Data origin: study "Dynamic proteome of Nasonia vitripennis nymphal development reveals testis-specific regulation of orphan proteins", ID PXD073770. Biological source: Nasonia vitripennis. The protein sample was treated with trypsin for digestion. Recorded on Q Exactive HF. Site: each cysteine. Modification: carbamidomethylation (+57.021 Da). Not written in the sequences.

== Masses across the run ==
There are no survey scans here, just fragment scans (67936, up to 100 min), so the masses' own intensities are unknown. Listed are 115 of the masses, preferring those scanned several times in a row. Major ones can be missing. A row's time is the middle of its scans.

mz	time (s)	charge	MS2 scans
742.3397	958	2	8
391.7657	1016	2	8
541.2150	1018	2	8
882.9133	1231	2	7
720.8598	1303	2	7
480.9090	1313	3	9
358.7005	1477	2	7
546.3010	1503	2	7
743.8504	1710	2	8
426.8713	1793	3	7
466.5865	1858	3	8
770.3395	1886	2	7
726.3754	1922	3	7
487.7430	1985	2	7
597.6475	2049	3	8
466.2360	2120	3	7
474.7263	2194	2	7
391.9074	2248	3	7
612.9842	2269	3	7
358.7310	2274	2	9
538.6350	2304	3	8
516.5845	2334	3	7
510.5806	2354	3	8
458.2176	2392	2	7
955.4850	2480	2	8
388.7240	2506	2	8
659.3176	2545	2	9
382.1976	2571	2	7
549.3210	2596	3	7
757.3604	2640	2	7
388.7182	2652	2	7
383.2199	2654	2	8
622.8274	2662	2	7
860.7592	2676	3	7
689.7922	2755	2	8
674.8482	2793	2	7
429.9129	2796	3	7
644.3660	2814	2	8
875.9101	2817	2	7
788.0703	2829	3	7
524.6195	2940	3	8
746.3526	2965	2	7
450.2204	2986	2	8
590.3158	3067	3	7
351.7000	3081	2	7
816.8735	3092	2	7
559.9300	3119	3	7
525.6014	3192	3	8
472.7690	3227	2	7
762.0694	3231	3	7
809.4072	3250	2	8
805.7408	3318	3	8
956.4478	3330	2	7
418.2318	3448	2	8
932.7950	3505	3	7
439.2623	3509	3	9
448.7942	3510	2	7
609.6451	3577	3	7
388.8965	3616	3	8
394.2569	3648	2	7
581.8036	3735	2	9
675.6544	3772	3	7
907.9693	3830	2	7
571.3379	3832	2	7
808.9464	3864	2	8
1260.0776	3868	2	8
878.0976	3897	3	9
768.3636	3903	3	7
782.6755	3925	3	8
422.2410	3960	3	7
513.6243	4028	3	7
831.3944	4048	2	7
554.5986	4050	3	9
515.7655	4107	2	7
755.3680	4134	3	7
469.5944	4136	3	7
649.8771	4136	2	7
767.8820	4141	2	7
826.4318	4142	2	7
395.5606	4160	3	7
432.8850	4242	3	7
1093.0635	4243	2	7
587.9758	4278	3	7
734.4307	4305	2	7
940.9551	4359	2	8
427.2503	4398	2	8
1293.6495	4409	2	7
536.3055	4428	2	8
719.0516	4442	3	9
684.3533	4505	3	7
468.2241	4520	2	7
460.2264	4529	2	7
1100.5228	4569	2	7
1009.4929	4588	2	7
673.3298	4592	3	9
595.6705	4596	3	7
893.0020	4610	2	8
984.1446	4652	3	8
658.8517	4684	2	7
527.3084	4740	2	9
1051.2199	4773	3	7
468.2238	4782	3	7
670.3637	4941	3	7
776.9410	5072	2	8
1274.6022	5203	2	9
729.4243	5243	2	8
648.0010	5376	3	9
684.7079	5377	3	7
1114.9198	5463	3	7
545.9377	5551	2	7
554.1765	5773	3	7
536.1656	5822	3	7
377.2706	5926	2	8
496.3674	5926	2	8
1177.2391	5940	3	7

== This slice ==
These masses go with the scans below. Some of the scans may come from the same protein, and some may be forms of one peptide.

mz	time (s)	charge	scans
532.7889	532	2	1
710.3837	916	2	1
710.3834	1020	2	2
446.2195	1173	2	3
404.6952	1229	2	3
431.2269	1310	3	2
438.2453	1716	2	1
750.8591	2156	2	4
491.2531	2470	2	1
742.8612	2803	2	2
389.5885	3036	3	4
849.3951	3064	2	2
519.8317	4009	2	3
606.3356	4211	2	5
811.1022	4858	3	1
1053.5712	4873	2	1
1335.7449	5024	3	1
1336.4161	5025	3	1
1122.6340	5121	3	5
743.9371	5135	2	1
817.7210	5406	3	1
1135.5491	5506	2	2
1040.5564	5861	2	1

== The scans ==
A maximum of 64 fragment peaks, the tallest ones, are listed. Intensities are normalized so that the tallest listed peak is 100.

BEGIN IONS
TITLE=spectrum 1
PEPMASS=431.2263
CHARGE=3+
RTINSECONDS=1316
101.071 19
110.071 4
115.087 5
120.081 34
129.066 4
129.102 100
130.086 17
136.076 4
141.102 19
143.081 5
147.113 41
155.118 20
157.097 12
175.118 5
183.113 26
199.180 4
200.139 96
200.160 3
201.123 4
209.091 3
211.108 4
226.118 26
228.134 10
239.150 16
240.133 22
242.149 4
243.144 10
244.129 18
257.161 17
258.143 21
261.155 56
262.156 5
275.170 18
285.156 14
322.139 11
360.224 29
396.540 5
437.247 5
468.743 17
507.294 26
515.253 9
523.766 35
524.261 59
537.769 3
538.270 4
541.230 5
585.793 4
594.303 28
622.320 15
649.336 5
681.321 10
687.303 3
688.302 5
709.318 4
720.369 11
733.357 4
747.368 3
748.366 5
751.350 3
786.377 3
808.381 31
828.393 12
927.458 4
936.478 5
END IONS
Assigned peaks:
ion	m/z
y1-H2O	129.10
a2	200.14
y9-NH3^2	524.26
y2	261.16
y1	147.11
y9-H2O^2	523.77
immonium F	120.08
y7	808.38
y3	360.22
y4	507.29
immonium Q	101.07
y2-NH3	244.13
y1-NH3	130.09
y8^2	468.74
int. QK	257.16
y5	622.32
b2	228.13
y2-H2O	243.14
y8	936.48
b5-H2O^2	262.16
b2-NH3	211.11
int. IQ	242.15
y6-H2O	733.36
Hits:
1. NIQKGEDFVNK (0.99)

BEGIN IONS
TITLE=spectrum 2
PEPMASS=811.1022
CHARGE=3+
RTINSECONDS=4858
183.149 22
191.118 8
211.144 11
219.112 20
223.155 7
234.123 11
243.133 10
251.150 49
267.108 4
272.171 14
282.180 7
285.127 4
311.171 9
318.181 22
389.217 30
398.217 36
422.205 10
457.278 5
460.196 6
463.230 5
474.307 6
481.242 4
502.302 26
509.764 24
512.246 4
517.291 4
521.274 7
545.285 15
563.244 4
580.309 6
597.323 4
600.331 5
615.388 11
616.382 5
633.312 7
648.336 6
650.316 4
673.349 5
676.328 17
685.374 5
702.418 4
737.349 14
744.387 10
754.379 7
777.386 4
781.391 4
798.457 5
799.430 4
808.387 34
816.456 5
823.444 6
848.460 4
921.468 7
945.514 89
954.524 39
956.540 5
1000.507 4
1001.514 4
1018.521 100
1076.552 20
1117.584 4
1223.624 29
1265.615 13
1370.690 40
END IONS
Assigned peaks:
ion	m/z
y9	1018.52
y9-CH4SO	954.52
y7	808.39
b4	389.22
b5	502.30
y9^2	509.76
b3	318.18
b2	219.11
y6	737.35
b6	615.39
y7-CH4SO	744.39
y3	422.21
int. NPV	311.17
a2	191.12
y8	921.47
y4	521.27
int. PIA	282.18
a5	474.31
y6-CH4SO	673.35
b8-H2O	798.46
y4-CH4SO	457.28
b8	816.46
int. PIASEV	597.32
b8-NH3	799.43
y9-H2O 13C	1001.51
y9-H2O	1000.51
b7	702.42
y10	1117.58
y5	650.32
Hits:
1. AFVAIISNPVNSTVPIASEVM(+15.99)QK (0.99)

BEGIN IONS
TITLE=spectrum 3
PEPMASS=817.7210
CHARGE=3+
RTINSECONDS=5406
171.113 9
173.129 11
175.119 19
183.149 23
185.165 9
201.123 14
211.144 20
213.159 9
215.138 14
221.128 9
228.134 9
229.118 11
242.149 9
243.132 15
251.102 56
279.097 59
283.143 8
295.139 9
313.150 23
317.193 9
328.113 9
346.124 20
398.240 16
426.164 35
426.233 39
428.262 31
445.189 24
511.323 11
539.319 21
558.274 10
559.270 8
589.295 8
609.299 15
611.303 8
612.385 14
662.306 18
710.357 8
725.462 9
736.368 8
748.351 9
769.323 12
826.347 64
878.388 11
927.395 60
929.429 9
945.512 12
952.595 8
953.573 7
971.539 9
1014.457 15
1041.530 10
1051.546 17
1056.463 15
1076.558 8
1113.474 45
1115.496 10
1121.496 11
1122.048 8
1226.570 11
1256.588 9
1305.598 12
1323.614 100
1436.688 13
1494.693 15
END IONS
Assigned peaks:
ion	m/z
y11	1323.61
y7	826.35
y8	927.40
b2	279.10
a2	251.10
y9	1113.47
int. PTNI	426.23
b3	426.16
int. LP-CO	183.15
int. PTN	313.15
int. PTNIL	539.32
int. LP	211.14
y1	175.12
y11^2	662.31
b8	1014.46
y5	609.30
y12	1436.69
y6	769.32
y11-H2O	1305.60
y10	1226.57
y3	317.19
int. PTN-H2O	295.14
int. NI	228.13
Hits:
1. DYFYPTNILPLWTGCYEAAR picked at isotope +1 (0.99)

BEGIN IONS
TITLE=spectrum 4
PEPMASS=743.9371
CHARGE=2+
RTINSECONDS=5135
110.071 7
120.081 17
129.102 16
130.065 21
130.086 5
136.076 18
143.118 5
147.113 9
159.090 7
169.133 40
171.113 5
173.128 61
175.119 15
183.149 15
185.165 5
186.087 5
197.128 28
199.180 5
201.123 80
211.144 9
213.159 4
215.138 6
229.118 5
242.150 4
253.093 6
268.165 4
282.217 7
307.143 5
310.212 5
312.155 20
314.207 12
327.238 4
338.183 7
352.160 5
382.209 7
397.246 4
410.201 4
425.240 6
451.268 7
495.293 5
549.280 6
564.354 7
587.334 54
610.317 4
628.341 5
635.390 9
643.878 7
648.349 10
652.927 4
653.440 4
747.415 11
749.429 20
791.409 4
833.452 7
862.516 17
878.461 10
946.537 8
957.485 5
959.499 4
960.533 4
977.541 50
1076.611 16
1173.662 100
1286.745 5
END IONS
Assigned peaks:
ion	m/z
y10	1173.66
b2	201.12
a2	173.13
y10^2	587.33
y8	977.54
int. PV-CO	169.13
int. PV	197.13
int. PVD	312.16
y6	749.43
immonium Y	136.08
y7	862.52
y9	1076.61
int. IP-CO	183.15
y1	175.12
b3	314.21
int. IP	211.14
y5	635.39
y2	338.18
y4	564.35
y11^2	643.88
y3	451.27
int. IPVD	425.24
int. DL	229.12
int. NA	186.09
y11	1286.75
int. IPV	310.21
int. PVDLNA	610.32
Hits:
1. SIIPVDLNALIYR (0.99)

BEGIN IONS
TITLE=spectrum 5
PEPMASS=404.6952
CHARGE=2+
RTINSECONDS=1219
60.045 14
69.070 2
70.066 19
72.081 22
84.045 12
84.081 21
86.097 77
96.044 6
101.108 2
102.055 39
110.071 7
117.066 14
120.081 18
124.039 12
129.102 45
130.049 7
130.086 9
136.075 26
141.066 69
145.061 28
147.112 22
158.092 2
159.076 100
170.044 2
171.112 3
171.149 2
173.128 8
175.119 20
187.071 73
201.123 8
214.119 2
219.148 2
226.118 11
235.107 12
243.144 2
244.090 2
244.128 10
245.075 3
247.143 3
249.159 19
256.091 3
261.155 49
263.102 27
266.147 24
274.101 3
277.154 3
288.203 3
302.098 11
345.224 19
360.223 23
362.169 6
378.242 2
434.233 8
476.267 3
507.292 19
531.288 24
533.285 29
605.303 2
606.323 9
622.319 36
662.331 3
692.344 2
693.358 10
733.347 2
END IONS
Compared with scan 1, the neutral mass is about 483.28 Da lighter. Shared peaks include that scan's y1, y2, y3, y4 and y5.
Assigned peaks:
ion	m/z
a2	159.08
b2	187.07
y2	261.16
y1-H2O	129.10
immonium E	102.06
y5	622.32
y3	360.22
y1	147.11
immonium V	72.08
immonium K-NH3	84.08
y4	507.29
immonium F	120.08
immonium E-H2O	84.05
b3	302.10
y2-NH3	244.13
y1-NH3	130.09
int. DFV	362.17
a3	274.10
y2-H2O	243.14
immonium K	101.11
y6-H2O	733.35
Hits:
1. GEDFVNK (0.99)

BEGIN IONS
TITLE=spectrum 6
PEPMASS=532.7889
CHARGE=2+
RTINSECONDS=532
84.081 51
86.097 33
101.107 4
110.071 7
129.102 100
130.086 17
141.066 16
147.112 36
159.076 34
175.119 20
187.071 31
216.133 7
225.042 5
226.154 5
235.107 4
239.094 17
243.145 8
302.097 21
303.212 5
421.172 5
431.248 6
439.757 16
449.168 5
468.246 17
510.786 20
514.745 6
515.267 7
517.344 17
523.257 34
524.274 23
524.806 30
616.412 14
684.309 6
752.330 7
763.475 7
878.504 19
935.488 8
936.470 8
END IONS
Against scan 5, this peptide measures about 256.19 Da heavier. Shared peaks include that scan's b2, b3 and y1. Moved by the same mass: scan 5's y2 to 517.34 (y4 here), y3 to 616.41 (y5 here), y4 to 763.48 (y6 here), y5 to 878.50 (y7 here).
Assigned peaks:
ion	m/z
y1-H2O	129.10
immonium K-NH3	84.08
y1	147.11
a2	159.08
b2	187.07
precursor-NH3^2	524.27
b3	302.10
y7	878.50
y4	517.34
y1-NH3	130.09
y7^2	439.76
y5	616.41
y6	763.48
y7-NH3^2	431.25
b4	449.17
a4	421.17
immonium K	101.11
Hits:
1. GEDFVNKKK (0.99)

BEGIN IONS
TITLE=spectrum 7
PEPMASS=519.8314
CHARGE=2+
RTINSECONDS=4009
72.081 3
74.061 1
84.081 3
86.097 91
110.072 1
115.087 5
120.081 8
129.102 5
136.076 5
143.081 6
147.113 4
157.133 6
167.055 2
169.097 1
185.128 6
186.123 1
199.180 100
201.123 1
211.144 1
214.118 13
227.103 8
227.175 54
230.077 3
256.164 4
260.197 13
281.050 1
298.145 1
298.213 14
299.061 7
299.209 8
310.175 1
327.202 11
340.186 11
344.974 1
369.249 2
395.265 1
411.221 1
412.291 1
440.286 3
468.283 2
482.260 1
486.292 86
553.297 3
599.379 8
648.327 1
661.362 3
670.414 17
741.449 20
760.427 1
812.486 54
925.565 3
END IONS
Assigned peaks:
ion	m/z
a2	199.18
immonium L/I	86.10
y4	486.29
b2	227.18
y8	812.49
y7	741.45
y6	670.41
b3	298.21
y2	260.20
int. AAA	214.12
int. LAAA	327.20
int. IPE	340.19
int. PE	227.10
y5	599.38
int. AA	143.08
int. LA-CO	157.13
int. LA	185.13
y1-H2O	129.10
int. AA-CO	115.09
y1	147.11
int. LAA	256.16
immonium K-NH3	84.08
y9	925.57
b5	440.29
y4-H2O	468.28
b4	369.25
a5	412.29
int. IP	211.14
int. AIPE	411.22
Hits:
1. LLAAAIPELK (0.99)

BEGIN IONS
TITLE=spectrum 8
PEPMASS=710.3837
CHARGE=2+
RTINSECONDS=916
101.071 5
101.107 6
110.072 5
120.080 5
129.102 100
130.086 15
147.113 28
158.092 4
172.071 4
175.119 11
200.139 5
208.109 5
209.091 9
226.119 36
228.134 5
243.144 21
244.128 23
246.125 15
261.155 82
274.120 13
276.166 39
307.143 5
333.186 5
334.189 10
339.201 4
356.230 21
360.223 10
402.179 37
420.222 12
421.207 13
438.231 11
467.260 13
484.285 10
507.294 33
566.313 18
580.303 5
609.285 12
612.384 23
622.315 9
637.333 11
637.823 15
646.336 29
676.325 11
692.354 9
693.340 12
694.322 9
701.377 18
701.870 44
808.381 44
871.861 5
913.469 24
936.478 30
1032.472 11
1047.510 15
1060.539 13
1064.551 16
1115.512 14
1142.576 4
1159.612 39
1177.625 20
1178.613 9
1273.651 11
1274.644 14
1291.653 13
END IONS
Compared with scan 1, the neutral mass is about 128.10 Da heavier. Recurring here: that scan's y1, y2, y3, y4, y5, y7 and y8. Shifted by that mass: scan 1's b2 to 356.23 (b3 here).
Assigned peaks:
ion	m/z
y1-H2O	129.10
y2	261.16
precursor-NH3^2	701.87
y7	808.38
b10	1159.61
b2-NH3	226.12
y4	507.29
y8	936.48
y11^2	646.34
y1	147.11
b8	913.47
b5	612.38
y2-NH3	244.13
b2	243.14
b3	356.23
y10	1177.63
precursor-H2O^2	701.38
y9	1064.55
y11-NH3^2	637.82
y1-NH3	130.09
y9-NH3	1047.51
y11-NH3	1274.64
y11	1291.65
b4-NH3	467.26
b9	1060.54
b11^2	637.33
b11	1273.65
y3	360.22
b4	484.29
y5	622.32
a1	101.11
int. NI	228.13
immonium F	120.08
int. NI-CO	200.14
immonium Q	101.07
b10^2	580.30
b10-NH3	1142.58
b3-NH3	339.20
Hits:
1. KNIQKGEDFVNK (0.99)

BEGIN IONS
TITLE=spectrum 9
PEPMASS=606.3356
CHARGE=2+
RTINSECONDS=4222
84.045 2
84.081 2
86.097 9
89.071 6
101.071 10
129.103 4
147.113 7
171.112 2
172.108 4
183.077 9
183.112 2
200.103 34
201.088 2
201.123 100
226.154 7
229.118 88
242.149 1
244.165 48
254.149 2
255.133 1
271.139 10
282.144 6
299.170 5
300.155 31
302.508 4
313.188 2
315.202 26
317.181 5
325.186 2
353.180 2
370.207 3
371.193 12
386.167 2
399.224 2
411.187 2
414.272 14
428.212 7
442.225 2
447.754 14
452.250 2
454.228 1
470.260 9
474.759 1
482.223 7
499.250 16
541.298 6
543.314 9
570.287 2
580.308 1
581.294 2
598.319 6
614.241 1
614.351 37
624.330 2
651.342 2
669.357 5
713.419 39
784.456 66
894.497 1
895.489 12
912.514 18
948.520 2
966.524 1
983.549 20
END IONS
Assigned peaks:
ion	m/z
a2	201.12
b2	229.12
y8	784.46
y2	244.17
y7	713.42
y6	614.35
int. AQ	200.10
b3	300.16
y3	315.20
y10	983.55
y9	912.51
b5	499.25
y9-H2O^2	447.75
y4	414.27
y9-NH3	895.49
int. AVAE	371.19
int. AQA	271.14
immonium Q	101.07
int. AE-H2O	183.08
y5	543.31
immonium L/I	86.10
y1	147.11
b5-NH3	482.22
b4	428.21
y2-H2O	226.15
b3-H2O	282.14
b6	598.32
b7	669.36
int. QAV	299.17
int. AQ-CO	172.11
y1-H2O	129.10
int. AQAV	370.21
int. AE	201.09
b6-NH3	581.29
int. VAEV	399.22
int. LAQ	313.19
immonium K-NH3	84.08
immonium E-H2O	84.05
b7-H2O	651.34
int. AV	171.11
b4-NH3	411.19
b6-H2O	580.31
y10-NH3	966.52
int. AVA	242.15
y9-H2O	894.50
Hits:
1. DLAQAVAEVAPK (0.99)

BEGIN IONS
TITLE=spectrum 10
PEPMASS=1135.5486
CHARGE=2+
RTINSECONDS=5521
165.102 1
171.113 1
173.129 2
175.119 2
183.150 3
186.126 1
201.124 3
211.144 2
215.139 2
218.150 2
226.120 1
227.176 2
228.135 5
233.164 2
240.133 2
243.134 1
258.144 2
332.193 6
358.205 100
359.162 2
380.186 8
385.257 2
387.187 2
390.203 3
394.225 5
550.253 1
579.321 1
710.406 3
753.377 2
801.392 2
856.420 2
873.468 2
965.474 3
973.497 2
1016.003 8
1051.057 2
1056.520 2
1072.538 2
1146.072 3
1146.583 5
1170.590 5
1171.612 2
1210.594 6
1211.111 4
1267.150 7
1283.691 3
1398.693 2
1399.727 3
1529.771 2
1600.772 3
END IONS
Assigned peaks: no assignments
Hits: not identified

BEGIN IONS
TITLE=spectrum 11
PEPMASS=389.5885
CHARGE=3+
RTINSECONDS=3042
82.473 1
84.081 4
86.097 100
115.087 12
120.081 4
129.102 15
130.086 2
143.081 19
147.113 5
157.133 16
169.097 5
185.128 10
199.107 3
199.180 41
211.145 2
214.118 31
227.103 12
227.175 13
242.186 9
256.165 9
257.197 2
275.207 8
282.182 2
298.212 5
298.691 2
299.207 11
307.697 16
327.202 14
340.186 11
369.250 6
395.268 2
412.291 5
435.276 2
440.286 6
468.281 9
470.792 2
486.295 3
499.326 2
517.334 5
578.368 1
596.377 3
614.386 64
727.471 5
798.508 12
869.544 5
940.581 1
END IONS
Relative to scan 7, this peptide measures about 128.10 Da heavier. Shared peaks include scan 7's b2, b3, b4, b5 and y1. Shifted by that mass: scan 7's y4 to 614.39 (y5 here), y5 to 727.47 (y6 here), y6 to 798.51 (y7 here), y7 to 869.54 (y8 here), y8 to 940.58 (y9 here).
Assigned peaks:
ion	m/z
immonium L/I	86.10
y5	614.39
a2	199.18
int. AAA	214.12
int. AA	143.08
y5^2	307.70
int. LA-CO	157.13
y1-H2O	129.10
int. LAAA	327.20
b2	227.18
int. AA-CO	115.09
int. PE	227.10
y7	798.51
int. IPE	340.19
int. LA	185.13
int. LK	242.19
int. LAA	256.17
int. PELK	468.28
y2	275.21
b4	369.25
b5	440.29
y8	869.54
y6	727.47
y1	147.11
y4	517.33
b3	298.21
a5	412.29
immonium K-NH3	84.08
y5-H2O	596.38
int. PE-CO	199.11
y1-NH3	130.09
int. AIP	282.18
y4-H2O	499.33
int. IP	211.15
y8^2	435.28
y2-H2O	257.20
y9^2	470.79
y5-H2O^2	298.69
y9	940.58
Hits:
1. LLAAAIPELKK (0.99)

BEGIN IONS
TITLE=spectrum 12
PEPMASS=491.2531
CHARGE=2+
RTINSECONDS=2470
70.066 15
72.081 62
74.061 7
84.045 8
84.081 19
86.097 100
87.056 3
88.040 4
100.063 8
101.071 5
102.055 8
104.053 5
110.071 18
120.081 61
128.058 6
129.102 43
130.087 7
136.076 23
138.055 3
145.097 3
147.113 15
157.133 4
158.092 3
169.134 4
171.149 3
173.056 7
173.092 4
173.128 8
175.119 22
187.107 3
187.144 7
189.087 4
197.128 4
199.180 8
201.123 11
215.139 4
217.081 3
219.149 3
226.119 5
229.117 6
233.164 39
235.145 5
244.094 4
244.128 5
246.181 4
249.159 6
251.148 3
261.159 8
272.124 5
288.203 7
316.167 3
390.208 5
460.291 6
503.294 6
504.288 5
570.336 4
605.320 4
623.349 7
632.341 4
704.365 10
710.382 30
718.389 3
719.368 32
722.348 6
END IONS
Assigned peaks:
ion	m/z
immonium L/I	86.10
immonium V	72.08
y6	710.38
immonium Y	136.08
y1	175.12
y5	623.35
b2	173.06
immonium T	74.06
y4	460.29
a3	244.13
b3	272.12
a1	88.04
y1-NH3	158.09
Hits:
1. DGVSYTLAR (0.99)

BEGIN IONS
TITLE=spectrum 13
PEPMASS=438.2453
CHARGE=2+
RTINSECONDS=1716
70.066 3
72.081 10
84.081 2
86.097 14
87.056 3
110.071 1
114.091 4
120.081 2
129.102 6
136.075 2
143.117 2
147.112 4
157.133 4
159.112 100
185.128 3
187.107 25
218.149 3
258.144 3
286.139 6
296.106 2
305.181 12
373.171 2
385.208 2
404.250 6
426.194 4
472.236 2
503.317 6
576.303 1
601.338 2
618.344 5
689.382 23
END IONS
Assigned peaks:
ion	m/z
a2	159.11
b2	187.11
y7	689.38
y3	305.18
immonium V	72.08
int. VAD	286.14
y5	503.32
y4	404.25
y1-H2O	129.10
y6	618.34
y1	147.11
y2	218.15
b3	258.14
immonium K-NH3	84.08
int. VADV	385.21
b4	373.17
b5	472.24
Hits:
1. SVADVVSAK (0.99)

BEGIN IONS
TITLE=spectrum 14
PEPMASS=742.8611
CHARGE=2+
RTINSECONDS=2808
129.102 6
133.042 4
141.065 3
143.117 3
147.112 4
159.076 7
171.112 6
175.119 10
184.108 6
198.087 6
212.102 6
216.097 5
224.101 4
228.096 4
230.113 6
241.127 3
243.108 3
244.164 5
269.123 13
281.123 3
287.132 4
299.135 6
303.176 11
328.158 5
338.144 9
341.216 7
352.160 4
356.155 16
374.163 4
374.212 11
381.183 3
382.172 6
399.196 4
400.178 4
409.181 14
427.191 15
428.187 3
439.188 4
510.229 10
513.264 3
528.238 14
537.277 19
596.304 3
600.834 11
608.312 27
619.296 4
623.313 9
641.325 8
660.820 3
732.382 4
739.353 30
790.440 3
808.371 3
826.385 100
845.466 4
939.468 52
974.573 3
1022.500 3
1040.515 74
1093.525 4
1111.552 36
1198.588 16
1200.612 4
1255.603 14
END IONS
Assigned peaks:
ion	m/z
y8	826.39
y10	1040.52
y9	939.47
y11	1111.55
y7	739.35
y6	608.31
y5	537.28
b5-H2O	356.16
y12	1198.59
b6-H2O	427.19
y13	1255.60
b7-H2O	528.24
b4-H2O	269.12
y3	303.18
y4	374.21
y1	175.12
b8-H2O	641.33
int. GT	159.08
b3	230.11
b3-H2O	212.10
int. GTG-H2O	198.09
int. GTG	216.10
y13-H2O^2	619.30
b5	374.16
b4	287.13
int. GT-H2O	141.07
y10-H2O	1022.50
y8-H2O	808.37
Hits:
1. AGTGSATLSMAYAGAR (0.99)

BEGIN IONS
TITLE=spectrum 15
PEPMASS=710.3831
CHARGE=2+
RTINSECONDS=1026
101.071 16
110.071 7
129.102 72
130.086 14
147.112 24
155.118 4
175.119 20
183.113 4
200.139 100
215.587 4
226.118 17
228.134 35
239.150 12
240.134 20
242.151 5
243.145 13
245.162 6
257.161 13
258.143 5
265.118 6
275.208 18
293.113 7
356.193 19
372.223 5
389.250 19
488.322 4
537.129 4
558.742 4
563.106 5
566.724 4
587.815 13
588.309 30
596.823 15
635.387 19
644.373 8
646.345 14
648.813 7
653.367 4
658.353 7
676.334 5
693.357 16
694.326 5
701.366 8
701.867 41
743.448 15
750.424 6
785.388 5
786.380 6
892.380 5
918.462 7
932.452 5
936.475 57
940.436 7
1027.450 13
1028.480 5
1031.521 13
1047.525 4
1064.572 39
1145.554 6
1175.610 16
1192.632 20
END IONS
Against scan 1, the neutral mass is about 128.09 Da heavier. The peaks in common include that scan's b2 and y1. Moved by the same mass: scan 1's y2 to 389.25 (y3 here), y3 to 488.32 (y4 here), y4 to 635.39 (y5 here), y5 to 750.42 (y6 here), y7 to 936.48 (y8 here).
Assigned peaks:
ion	m/z
a2	200.14
y1-H2O	129.10
y8	936.48
precursor-NH3^2	701.87
y9	1064.57
b2	228.13
y10-NH3^2	588.31
y1	147.11
y10	1192.63
b3	356.19
y5	635.39
y3	389.25
y2	275.21
immonium Q	101.07
y10-NH3	1175.61
y10^2	596.82
y1-NH3	130.09
int. QK	257.16
b9	1031.52
y10-H2O^2	587.82
int. NK	243.15
precursor-H2O^2	701.37
y8-H2O	918.46
b10	1145.55
y6	750.42
b7	785.39
b8	932.45
y3-NH3	372.22
int. IQ	242.15
y11^2	653.37
y4	488.32
Hits:
1. NIQKGEDFVNKK (0.99)

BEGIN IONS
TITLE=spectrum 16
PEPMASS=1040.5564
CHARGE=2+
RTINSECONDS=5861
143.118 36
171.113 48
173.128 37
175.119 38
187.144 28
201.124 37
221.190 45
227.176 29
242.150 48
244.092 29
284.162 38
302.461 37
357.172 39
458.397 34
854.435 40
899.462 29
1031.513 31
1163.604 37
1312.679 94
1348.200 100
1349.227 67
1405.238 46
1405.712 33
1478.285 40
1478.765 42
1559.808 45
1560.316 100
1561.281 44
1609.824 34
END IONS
Assigned peaks: no assignments
Hits: unknown

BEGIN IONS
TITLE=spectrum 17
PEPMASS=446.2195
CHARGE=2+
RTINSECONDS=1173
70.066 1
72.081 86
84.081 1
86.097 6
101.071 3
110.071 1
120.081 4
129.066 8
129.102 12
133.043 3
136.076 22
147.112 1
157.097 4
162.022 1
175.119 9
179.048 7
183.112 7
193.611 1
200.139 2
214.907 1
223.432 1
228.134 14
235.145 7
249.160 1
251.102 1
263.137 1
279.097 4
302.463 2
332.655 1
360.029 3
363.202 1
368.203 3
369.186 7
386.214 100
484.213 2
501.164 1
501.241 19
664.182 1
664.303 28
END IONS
Assigned peaks:
ion	m/z
y3	386.21
immonium V	72.08
y5	664.30
immonium Y	136.08
y4	501.24
b3	228.13
int. GV-CO	129.10
y1	175.12
b2	129.07
int. VY-CO	235.15
y3-NH3	369.19
int. YD	279.10
int. GV	157.10
y3-H2O	368.20
a2	101.07
a3	200.14
y4-NH3	484.21
y5^2	332.66
int. VY	263.14
int. YD-CO	251.10
immonium P	70.07
Hits:
1. AGVYDPNR (0.99)

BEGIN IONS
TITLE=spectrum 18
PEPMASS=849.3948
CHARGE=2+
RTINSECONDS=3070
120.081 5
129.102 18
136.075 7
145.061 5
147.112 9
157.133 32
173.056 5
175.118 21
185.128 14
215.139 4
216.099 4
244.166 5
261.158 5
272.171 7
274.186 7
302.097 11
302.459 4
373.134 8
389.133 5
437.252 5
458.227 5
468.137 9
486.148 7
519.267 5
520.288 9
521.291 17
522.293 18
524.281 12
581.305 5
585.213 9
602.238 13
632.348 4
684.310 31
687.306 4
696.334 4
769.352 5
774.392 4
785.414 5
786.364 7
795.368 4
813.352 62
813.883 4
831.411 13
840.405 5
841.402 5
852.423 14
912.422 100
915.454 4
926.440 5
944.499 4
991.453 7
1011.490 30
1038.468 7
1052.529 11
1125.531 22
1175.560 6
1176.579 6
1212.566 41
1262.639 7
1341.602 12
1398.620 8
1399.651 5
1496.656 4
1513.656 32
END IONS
Assigned peaks:
ion	m/z
y7	912.42
y6	813.35
y10	1212.57
a2	157.13
y13	1513.66
y5	684.31
y8	1011.49
y9	1125.53
y1	175.12
b2	185.13
y4	524.28
y11	1341.60
int. N(+0.98)GE	302.10
y12	1398.62
immonium Y	136.08
b8	786.36
y2	274.19
y3	437.25
int. N(+0.98)G	173.06
int. N(+0.98)G-CO	145.06
Hits:
1. ALN(+0.98)GESNVVECSYVR (0.99)

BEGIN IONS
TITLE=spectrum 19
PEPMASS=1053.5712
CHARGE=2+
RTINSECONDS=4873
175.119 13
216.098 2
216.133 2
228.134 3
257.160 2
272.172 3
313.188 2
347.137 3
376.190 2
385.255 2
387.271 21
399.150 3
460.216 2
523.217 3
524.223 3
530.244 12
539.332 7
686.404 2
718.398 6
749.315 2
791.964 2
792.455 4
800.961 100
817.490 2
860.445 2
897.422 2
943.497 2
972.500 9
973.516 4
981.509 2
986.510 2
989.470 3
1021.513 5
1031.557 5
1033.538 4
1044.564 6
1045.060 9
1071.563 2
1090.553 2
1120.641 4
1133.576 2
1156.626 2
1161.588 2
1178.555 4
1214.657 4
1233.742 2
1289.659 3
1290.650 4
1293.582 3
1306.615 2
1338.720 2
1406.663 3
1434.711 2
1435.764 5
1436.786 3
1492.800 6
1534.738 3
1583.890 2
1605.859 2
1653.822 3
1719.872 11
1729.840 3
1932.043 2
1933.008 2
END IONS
Assigned peaks:
ion	m/z
y14^2	800.96
y3	387.27
y1	175.12
b16	1719.87
precursor-NH3^2	1045.06
precursor-H2O^2	1044.56
y10	1120.64
y14-NH3^2	792.46
b3	228.13
b12	1289.66
y11	1233.74
y14-NH3	1583.89
b16^2	860.45
b18	1932.04
y7	817.49
b10	1133.58
y14-H2O^2	791.96
y12-H2O^2	686.40
y2-NH3	257.16
b9	986.51
Hits:
1. AGVYDPNRIFGVTTLDIVR (0.90)

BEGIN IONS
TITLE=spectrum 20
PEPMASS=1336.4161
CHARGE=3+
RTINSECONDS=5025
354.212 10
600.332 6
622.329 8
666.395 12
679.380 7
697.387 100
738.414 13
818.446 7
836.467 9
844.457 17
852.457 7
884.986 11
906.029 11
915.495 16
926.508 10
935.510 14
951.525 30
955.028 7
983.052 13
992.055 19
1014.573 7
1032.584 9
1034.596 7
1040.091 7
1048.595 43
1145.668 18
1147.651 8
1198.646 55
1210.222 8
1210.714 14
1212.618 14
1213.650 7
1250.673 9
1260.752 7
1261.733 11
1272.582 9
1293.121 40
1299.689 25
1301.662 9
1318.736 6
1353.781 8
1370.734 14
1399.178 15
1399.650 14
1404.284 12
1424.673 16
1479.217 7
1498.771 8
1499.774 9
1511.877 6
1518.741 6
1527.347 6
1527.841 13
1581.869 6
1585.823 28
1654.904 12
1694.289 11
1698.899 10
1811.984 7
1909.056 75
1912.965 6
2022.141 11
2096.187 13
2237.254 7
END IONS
Assigned peaks:
ion	m/z
y6	697.39
y18	1909.06
y11	1198.65
b10	1048.60
b9	951.53
y15	1585.82
y12	1299.69
b20^2	992.06
y7	844.46
y8	915.50
y13	1370.73
b24^2 13C	1210.71
b19^2	935.51
b21	2096.19
y30^2 13C	1527.84
b7	738.41
b20-H2O^2	983.05
int. PQKVNV	666.40
b18^2	884.99
y19	2022.14
b19-H2O^2	926.51
int. PQK	354.21
y16	1698.90
y14 13C	1499.77
y14	1498.77
b24^2	1210.22
b6-NH3	622.33
b11	1147.65
y17	1811.98
b21-NH3^2	1040.09
b8	852.46
y18^2	955.03
y9	1014.57
b12	1260.75
y6-H2O	679.38
b16-NH3	1581.87
y30^2	1527.35
y5	600.33
Hits:
1. GLDPQKVNVPVIGGHSGITIIPLISQATPSVAFPPDQLK picked at isotope +3 (0.99)

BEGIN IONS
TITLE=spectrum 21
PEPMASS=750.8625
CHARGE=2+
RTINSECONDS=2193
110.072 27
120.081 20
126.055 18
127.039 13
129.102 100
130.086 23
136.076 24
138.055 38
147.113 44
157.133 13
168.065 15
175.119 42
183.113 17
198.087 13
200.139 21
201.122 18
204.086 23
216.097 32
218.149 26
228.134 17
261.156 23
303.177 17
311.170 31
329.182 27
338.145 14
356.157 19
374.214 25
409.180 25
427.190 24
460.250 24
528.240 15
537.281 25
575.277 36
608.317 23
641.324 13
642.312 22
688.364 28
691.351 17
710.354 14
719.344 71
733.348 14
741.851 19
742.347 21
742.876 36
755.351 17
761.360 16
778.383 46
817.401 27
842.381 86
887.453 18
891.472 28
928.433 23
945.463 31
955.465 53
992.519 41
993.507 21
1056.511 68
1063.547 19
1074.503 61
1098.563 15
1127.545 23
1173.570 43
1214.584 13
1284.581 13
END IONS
Against scan 14, the neutral mass is about 16.00 Da heavier. Shared peaks include that scan's y1, y3, y4, y5 and y6. Moved by the same mass: scan 14's y7 to 755.35, y8 to 842.38, y9 to 955.47, y10 to 1056.51, y11 to 1127.55.
Assigned peaks:
ion	m/z
y8	842.38
y10	1056.51
y9	955.47
y8-CH4SO	778.38
y1	175.12
y10-CH4SO	992.52
int. GTG	216.10
y9-CH4SO	891.47
y5	537.28
y4	374.21
immonium Y	136.08
b6-H2O	427.19
y11	1127.55
y6	608.32
precursor-NH3^2	742.35
precursor-H2O^2	741.85
b5-H2O	356.16
y11-CH4SO	1063.55
y7	755.35
y7-CH4SO	691.35
y3	303.18
b7-H2O	528.24
int. GTG-H2O	198.09
y12	1214.58
b8-H2O	641.32
Hits:
1. AGTGSATLSM(+15.99)AYAGAR (0.99)
Looks chimeric with: ISQVEQEIDAQNK (2+, m/z 751.38): y1 147.11, b2 201.12, y2 261.16, b3 329.18, y4 460.25, y5 575.28, y6 688.36, y7 817.40, y8 945.46, y9 1074.50, y10 1173.57

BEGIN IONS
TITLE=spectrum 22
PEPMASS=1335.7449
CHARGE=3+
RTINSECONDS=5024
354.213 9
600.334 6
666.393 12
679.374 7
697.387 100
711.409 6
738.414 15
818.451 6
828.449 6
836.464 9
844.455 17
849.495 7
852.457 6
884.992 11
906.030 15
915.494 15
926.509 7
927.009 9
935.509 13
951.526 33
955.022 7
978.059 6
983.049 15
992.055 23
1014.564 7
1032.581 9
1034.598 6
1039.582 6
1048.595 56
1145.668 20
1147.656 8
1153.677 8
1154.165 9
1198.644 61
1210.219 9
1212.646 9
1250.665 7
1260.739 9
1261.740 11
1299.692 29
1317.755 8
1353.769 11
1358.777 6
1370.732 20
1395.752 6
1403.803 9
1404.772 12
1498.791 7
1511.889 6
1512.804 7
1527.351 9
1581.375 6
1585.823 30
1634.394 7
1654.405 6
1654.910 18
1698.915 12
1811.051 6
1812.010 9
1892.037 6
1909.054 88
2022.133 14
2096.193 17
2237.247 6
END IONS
Assigned peaks:
ion	m/z
y6	697.39
y18	1909.05
y11	1198.64
b10	1048.60
b9	951.53
y15	1585.82
y12	1299.69
b20^2	992.06
y13	1370.73
b33^2 13C	1654.91
y7	844.46
b21	2096.19
y8	915.49
b7	738.41
b20-H2O^2	983.05
y19	2022.13
b19^2	935.51
int. PQKVNV	666.39
y16	1698.92
b18^2	884.99
b12 13C	1261.74
b12	1260.74
b24^2	1210.22
b19-NH3^2	927.01
int. PQK	354.21
y30^2	1527.35
y17	1812.01
b28^2	1403.80
b11	1147.66
b13	1317.76
b23^2	1153.68
y18^2	955.02
b19-H2O^2	926.51
y6-H2O	679.37
y14	1498.79
y9	1014.56
b33^2	1654.41
b8	852.46
y5	600.33
y18-NH3	1892.04
b21-H2O^2	1039.58
b17^2	828.45
Hits:
1. GLDPQKVNVPVIGGHSGITIIPLISQATPSVAFPPDQLK picked at isotope +1 (0.99)

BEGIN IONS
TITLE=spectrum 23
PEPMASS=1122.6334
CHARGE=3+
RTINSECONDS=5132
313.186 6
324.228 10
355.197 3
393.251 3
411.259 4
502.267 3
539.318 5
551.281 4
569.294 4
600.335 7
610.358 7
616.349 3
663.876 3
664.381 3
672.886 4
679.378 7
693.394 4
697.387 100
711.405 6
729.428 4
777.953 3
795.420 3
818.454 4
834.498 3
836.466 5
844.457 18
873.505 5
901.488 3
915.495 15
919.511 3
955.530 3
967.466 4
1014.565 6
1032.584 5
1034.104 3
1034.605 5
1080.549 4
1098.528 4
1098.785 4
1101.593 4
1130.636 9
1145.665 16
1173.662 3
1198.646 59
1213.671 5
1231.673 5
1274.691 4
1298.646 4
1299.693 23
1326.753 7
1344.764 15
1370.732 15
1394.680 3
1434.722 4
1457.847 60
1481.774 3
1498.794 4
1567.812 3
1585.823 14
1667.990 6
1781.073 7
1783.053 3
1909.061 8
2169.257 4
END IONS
Assigned peaks:
ion	m/z
y6	697.39
b15	1457.85
y11	1198.65
y12	1299.69
y7	844.46
y8	915.50
y13	1370.73
b14	1344.76
y15	1585.82
int. IIP	324.23
b12	1130.64
y18	1909.06
int. PLISQA	610.36
b14-H2O	1326.75
y5	600.34
b18	1781.07
y6-H2O	679.38
y9	1014.57
b17	1667.99
b3	313.19
b13-H2O	1213.67
int. PLISQ	539.32
b21^2 13C	1034.61
b13	1231.67
b9	873.51
y10	1101.59
b14^2	672.89
b15^2	729.43
int. PPDQL	551.28
y14	1498.79
int. PLIS	411.26
b14-H2O^2 13C	664.38
b21^2	1034.10
int. PSVA	355.20
b14-H2O^2	663.88
int. PSVAF	502.27
b13^2	616.35
y15-H2O	1567.81
b16^2	777.95
y14-NH3	1481.77
b17^2	834.50
Hits:
1. VNVPVIGGHSGITIIPLISQATPSVAFPPDQLK (0.99)

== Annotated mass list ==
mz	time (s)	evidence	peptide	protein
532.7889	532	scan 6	GEDFVNKKK	Malate dehydrogenase (A0A7M7Q803)
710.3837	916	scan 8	KNIQKGEDFVNK	Malate dehydrogenase (A0A7M7Q803)
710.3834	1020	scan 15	NIQKGEDFVNKK	Malate dehydrogenase (A0A7M7Q803)
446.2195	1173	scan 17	AGVYDPNR	Malate dehydrogenase (A0A7M7Q803)
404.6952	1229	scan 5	GEDFVNK	Malate dehydrogenase (A0A7M7Q803)
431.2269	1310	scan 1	NIQKGEDFVNK	Malate dehydrogenase (A0A7M7Q803)
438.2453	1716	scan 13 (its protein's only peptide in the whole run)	SVADVVSAK	dihydropyrimidinase (A0A7M7H885) (rests on one peptide)
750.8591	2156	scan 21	AGTGSATLSM(+15.99)AYAGAR	Malate dehydrogenase (A0A7M7Q803)
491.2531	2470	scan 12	DGVSYTLAR	Trehalase (A0A7M7LTS3)
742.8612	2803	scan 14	AGTGSATLSMAYAGAR	Malate dehydrogenase (A0A7M7Q803)
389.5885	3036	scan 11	LLAAAIPELKK	Malate dehydrogenase (A0A7M7Q803)
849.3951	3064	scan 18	ALN(+0.98)GESNVVECSYVR	Malate dehydrogenase (A0A7M7Q803)
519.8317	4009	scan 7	LLAAAIPELK	Malate dehydrogenase (A0A7M7Q803)
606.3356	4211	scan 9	DLAQAVAEVAPK	Malate dehydrogenase (A0A7M7Q803)
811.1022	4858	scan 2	AFVAIISNPVNSTVPIASEVM(+15.99)QK	Malate dehydrogenase (A0A7M7Q803)
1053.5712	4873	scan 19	AGVYDPNRIFGVTTLDIVR	Malate dehydrogenase (A0A7M7Q803)
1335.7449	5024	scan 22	GLDPQKVNVPVIGGHSGITIIPLISQATPSVAFPPDQLK picked at isotope +1	Malate dehydrogenase (A0A7M7Q803)
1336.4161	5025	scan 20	GLDPQKVNVPVIGGHSGITIIPLISQATPSVAFPPDQLK picked at isotope +3	Malate dehydrogenase (A0A7M7Q803)
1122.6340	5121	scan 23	VNVPVIGGHSGITIIPLISQATPSVAFPPDQLK	Malate dehydrogenase (A0A7M7Q803)
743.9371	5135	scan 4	SIIPVDLNALIYR	Trehalase (A0A7M7LTS3)
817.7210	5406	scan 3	DYFYPTNILPLWTGCYEAAR picked at isotope +1	Trehalase (A0A7M7LTS3)
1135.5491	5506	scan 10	not assigned	-
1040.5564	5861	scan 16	not assigned	-

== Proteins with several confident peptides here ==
- Scans 1, 2, 5, 6, 7, 8, 9, 11, 14, 15, 17, 18, 19, 20, 21, 22 and 23: 15 peptides of Malate dehydrogenase (A0A7M7Q803). These scans cover residues 126-179, 189-227, 245-260, 268-282 and 318-341 of its 341 residues.
- Scans 3, 4 and 12: 3 peptides of Trehalase (100118133, A0A7M7LTS3). These scans cover residues 326-334, 402-414 and 470-489 of its 714 residues.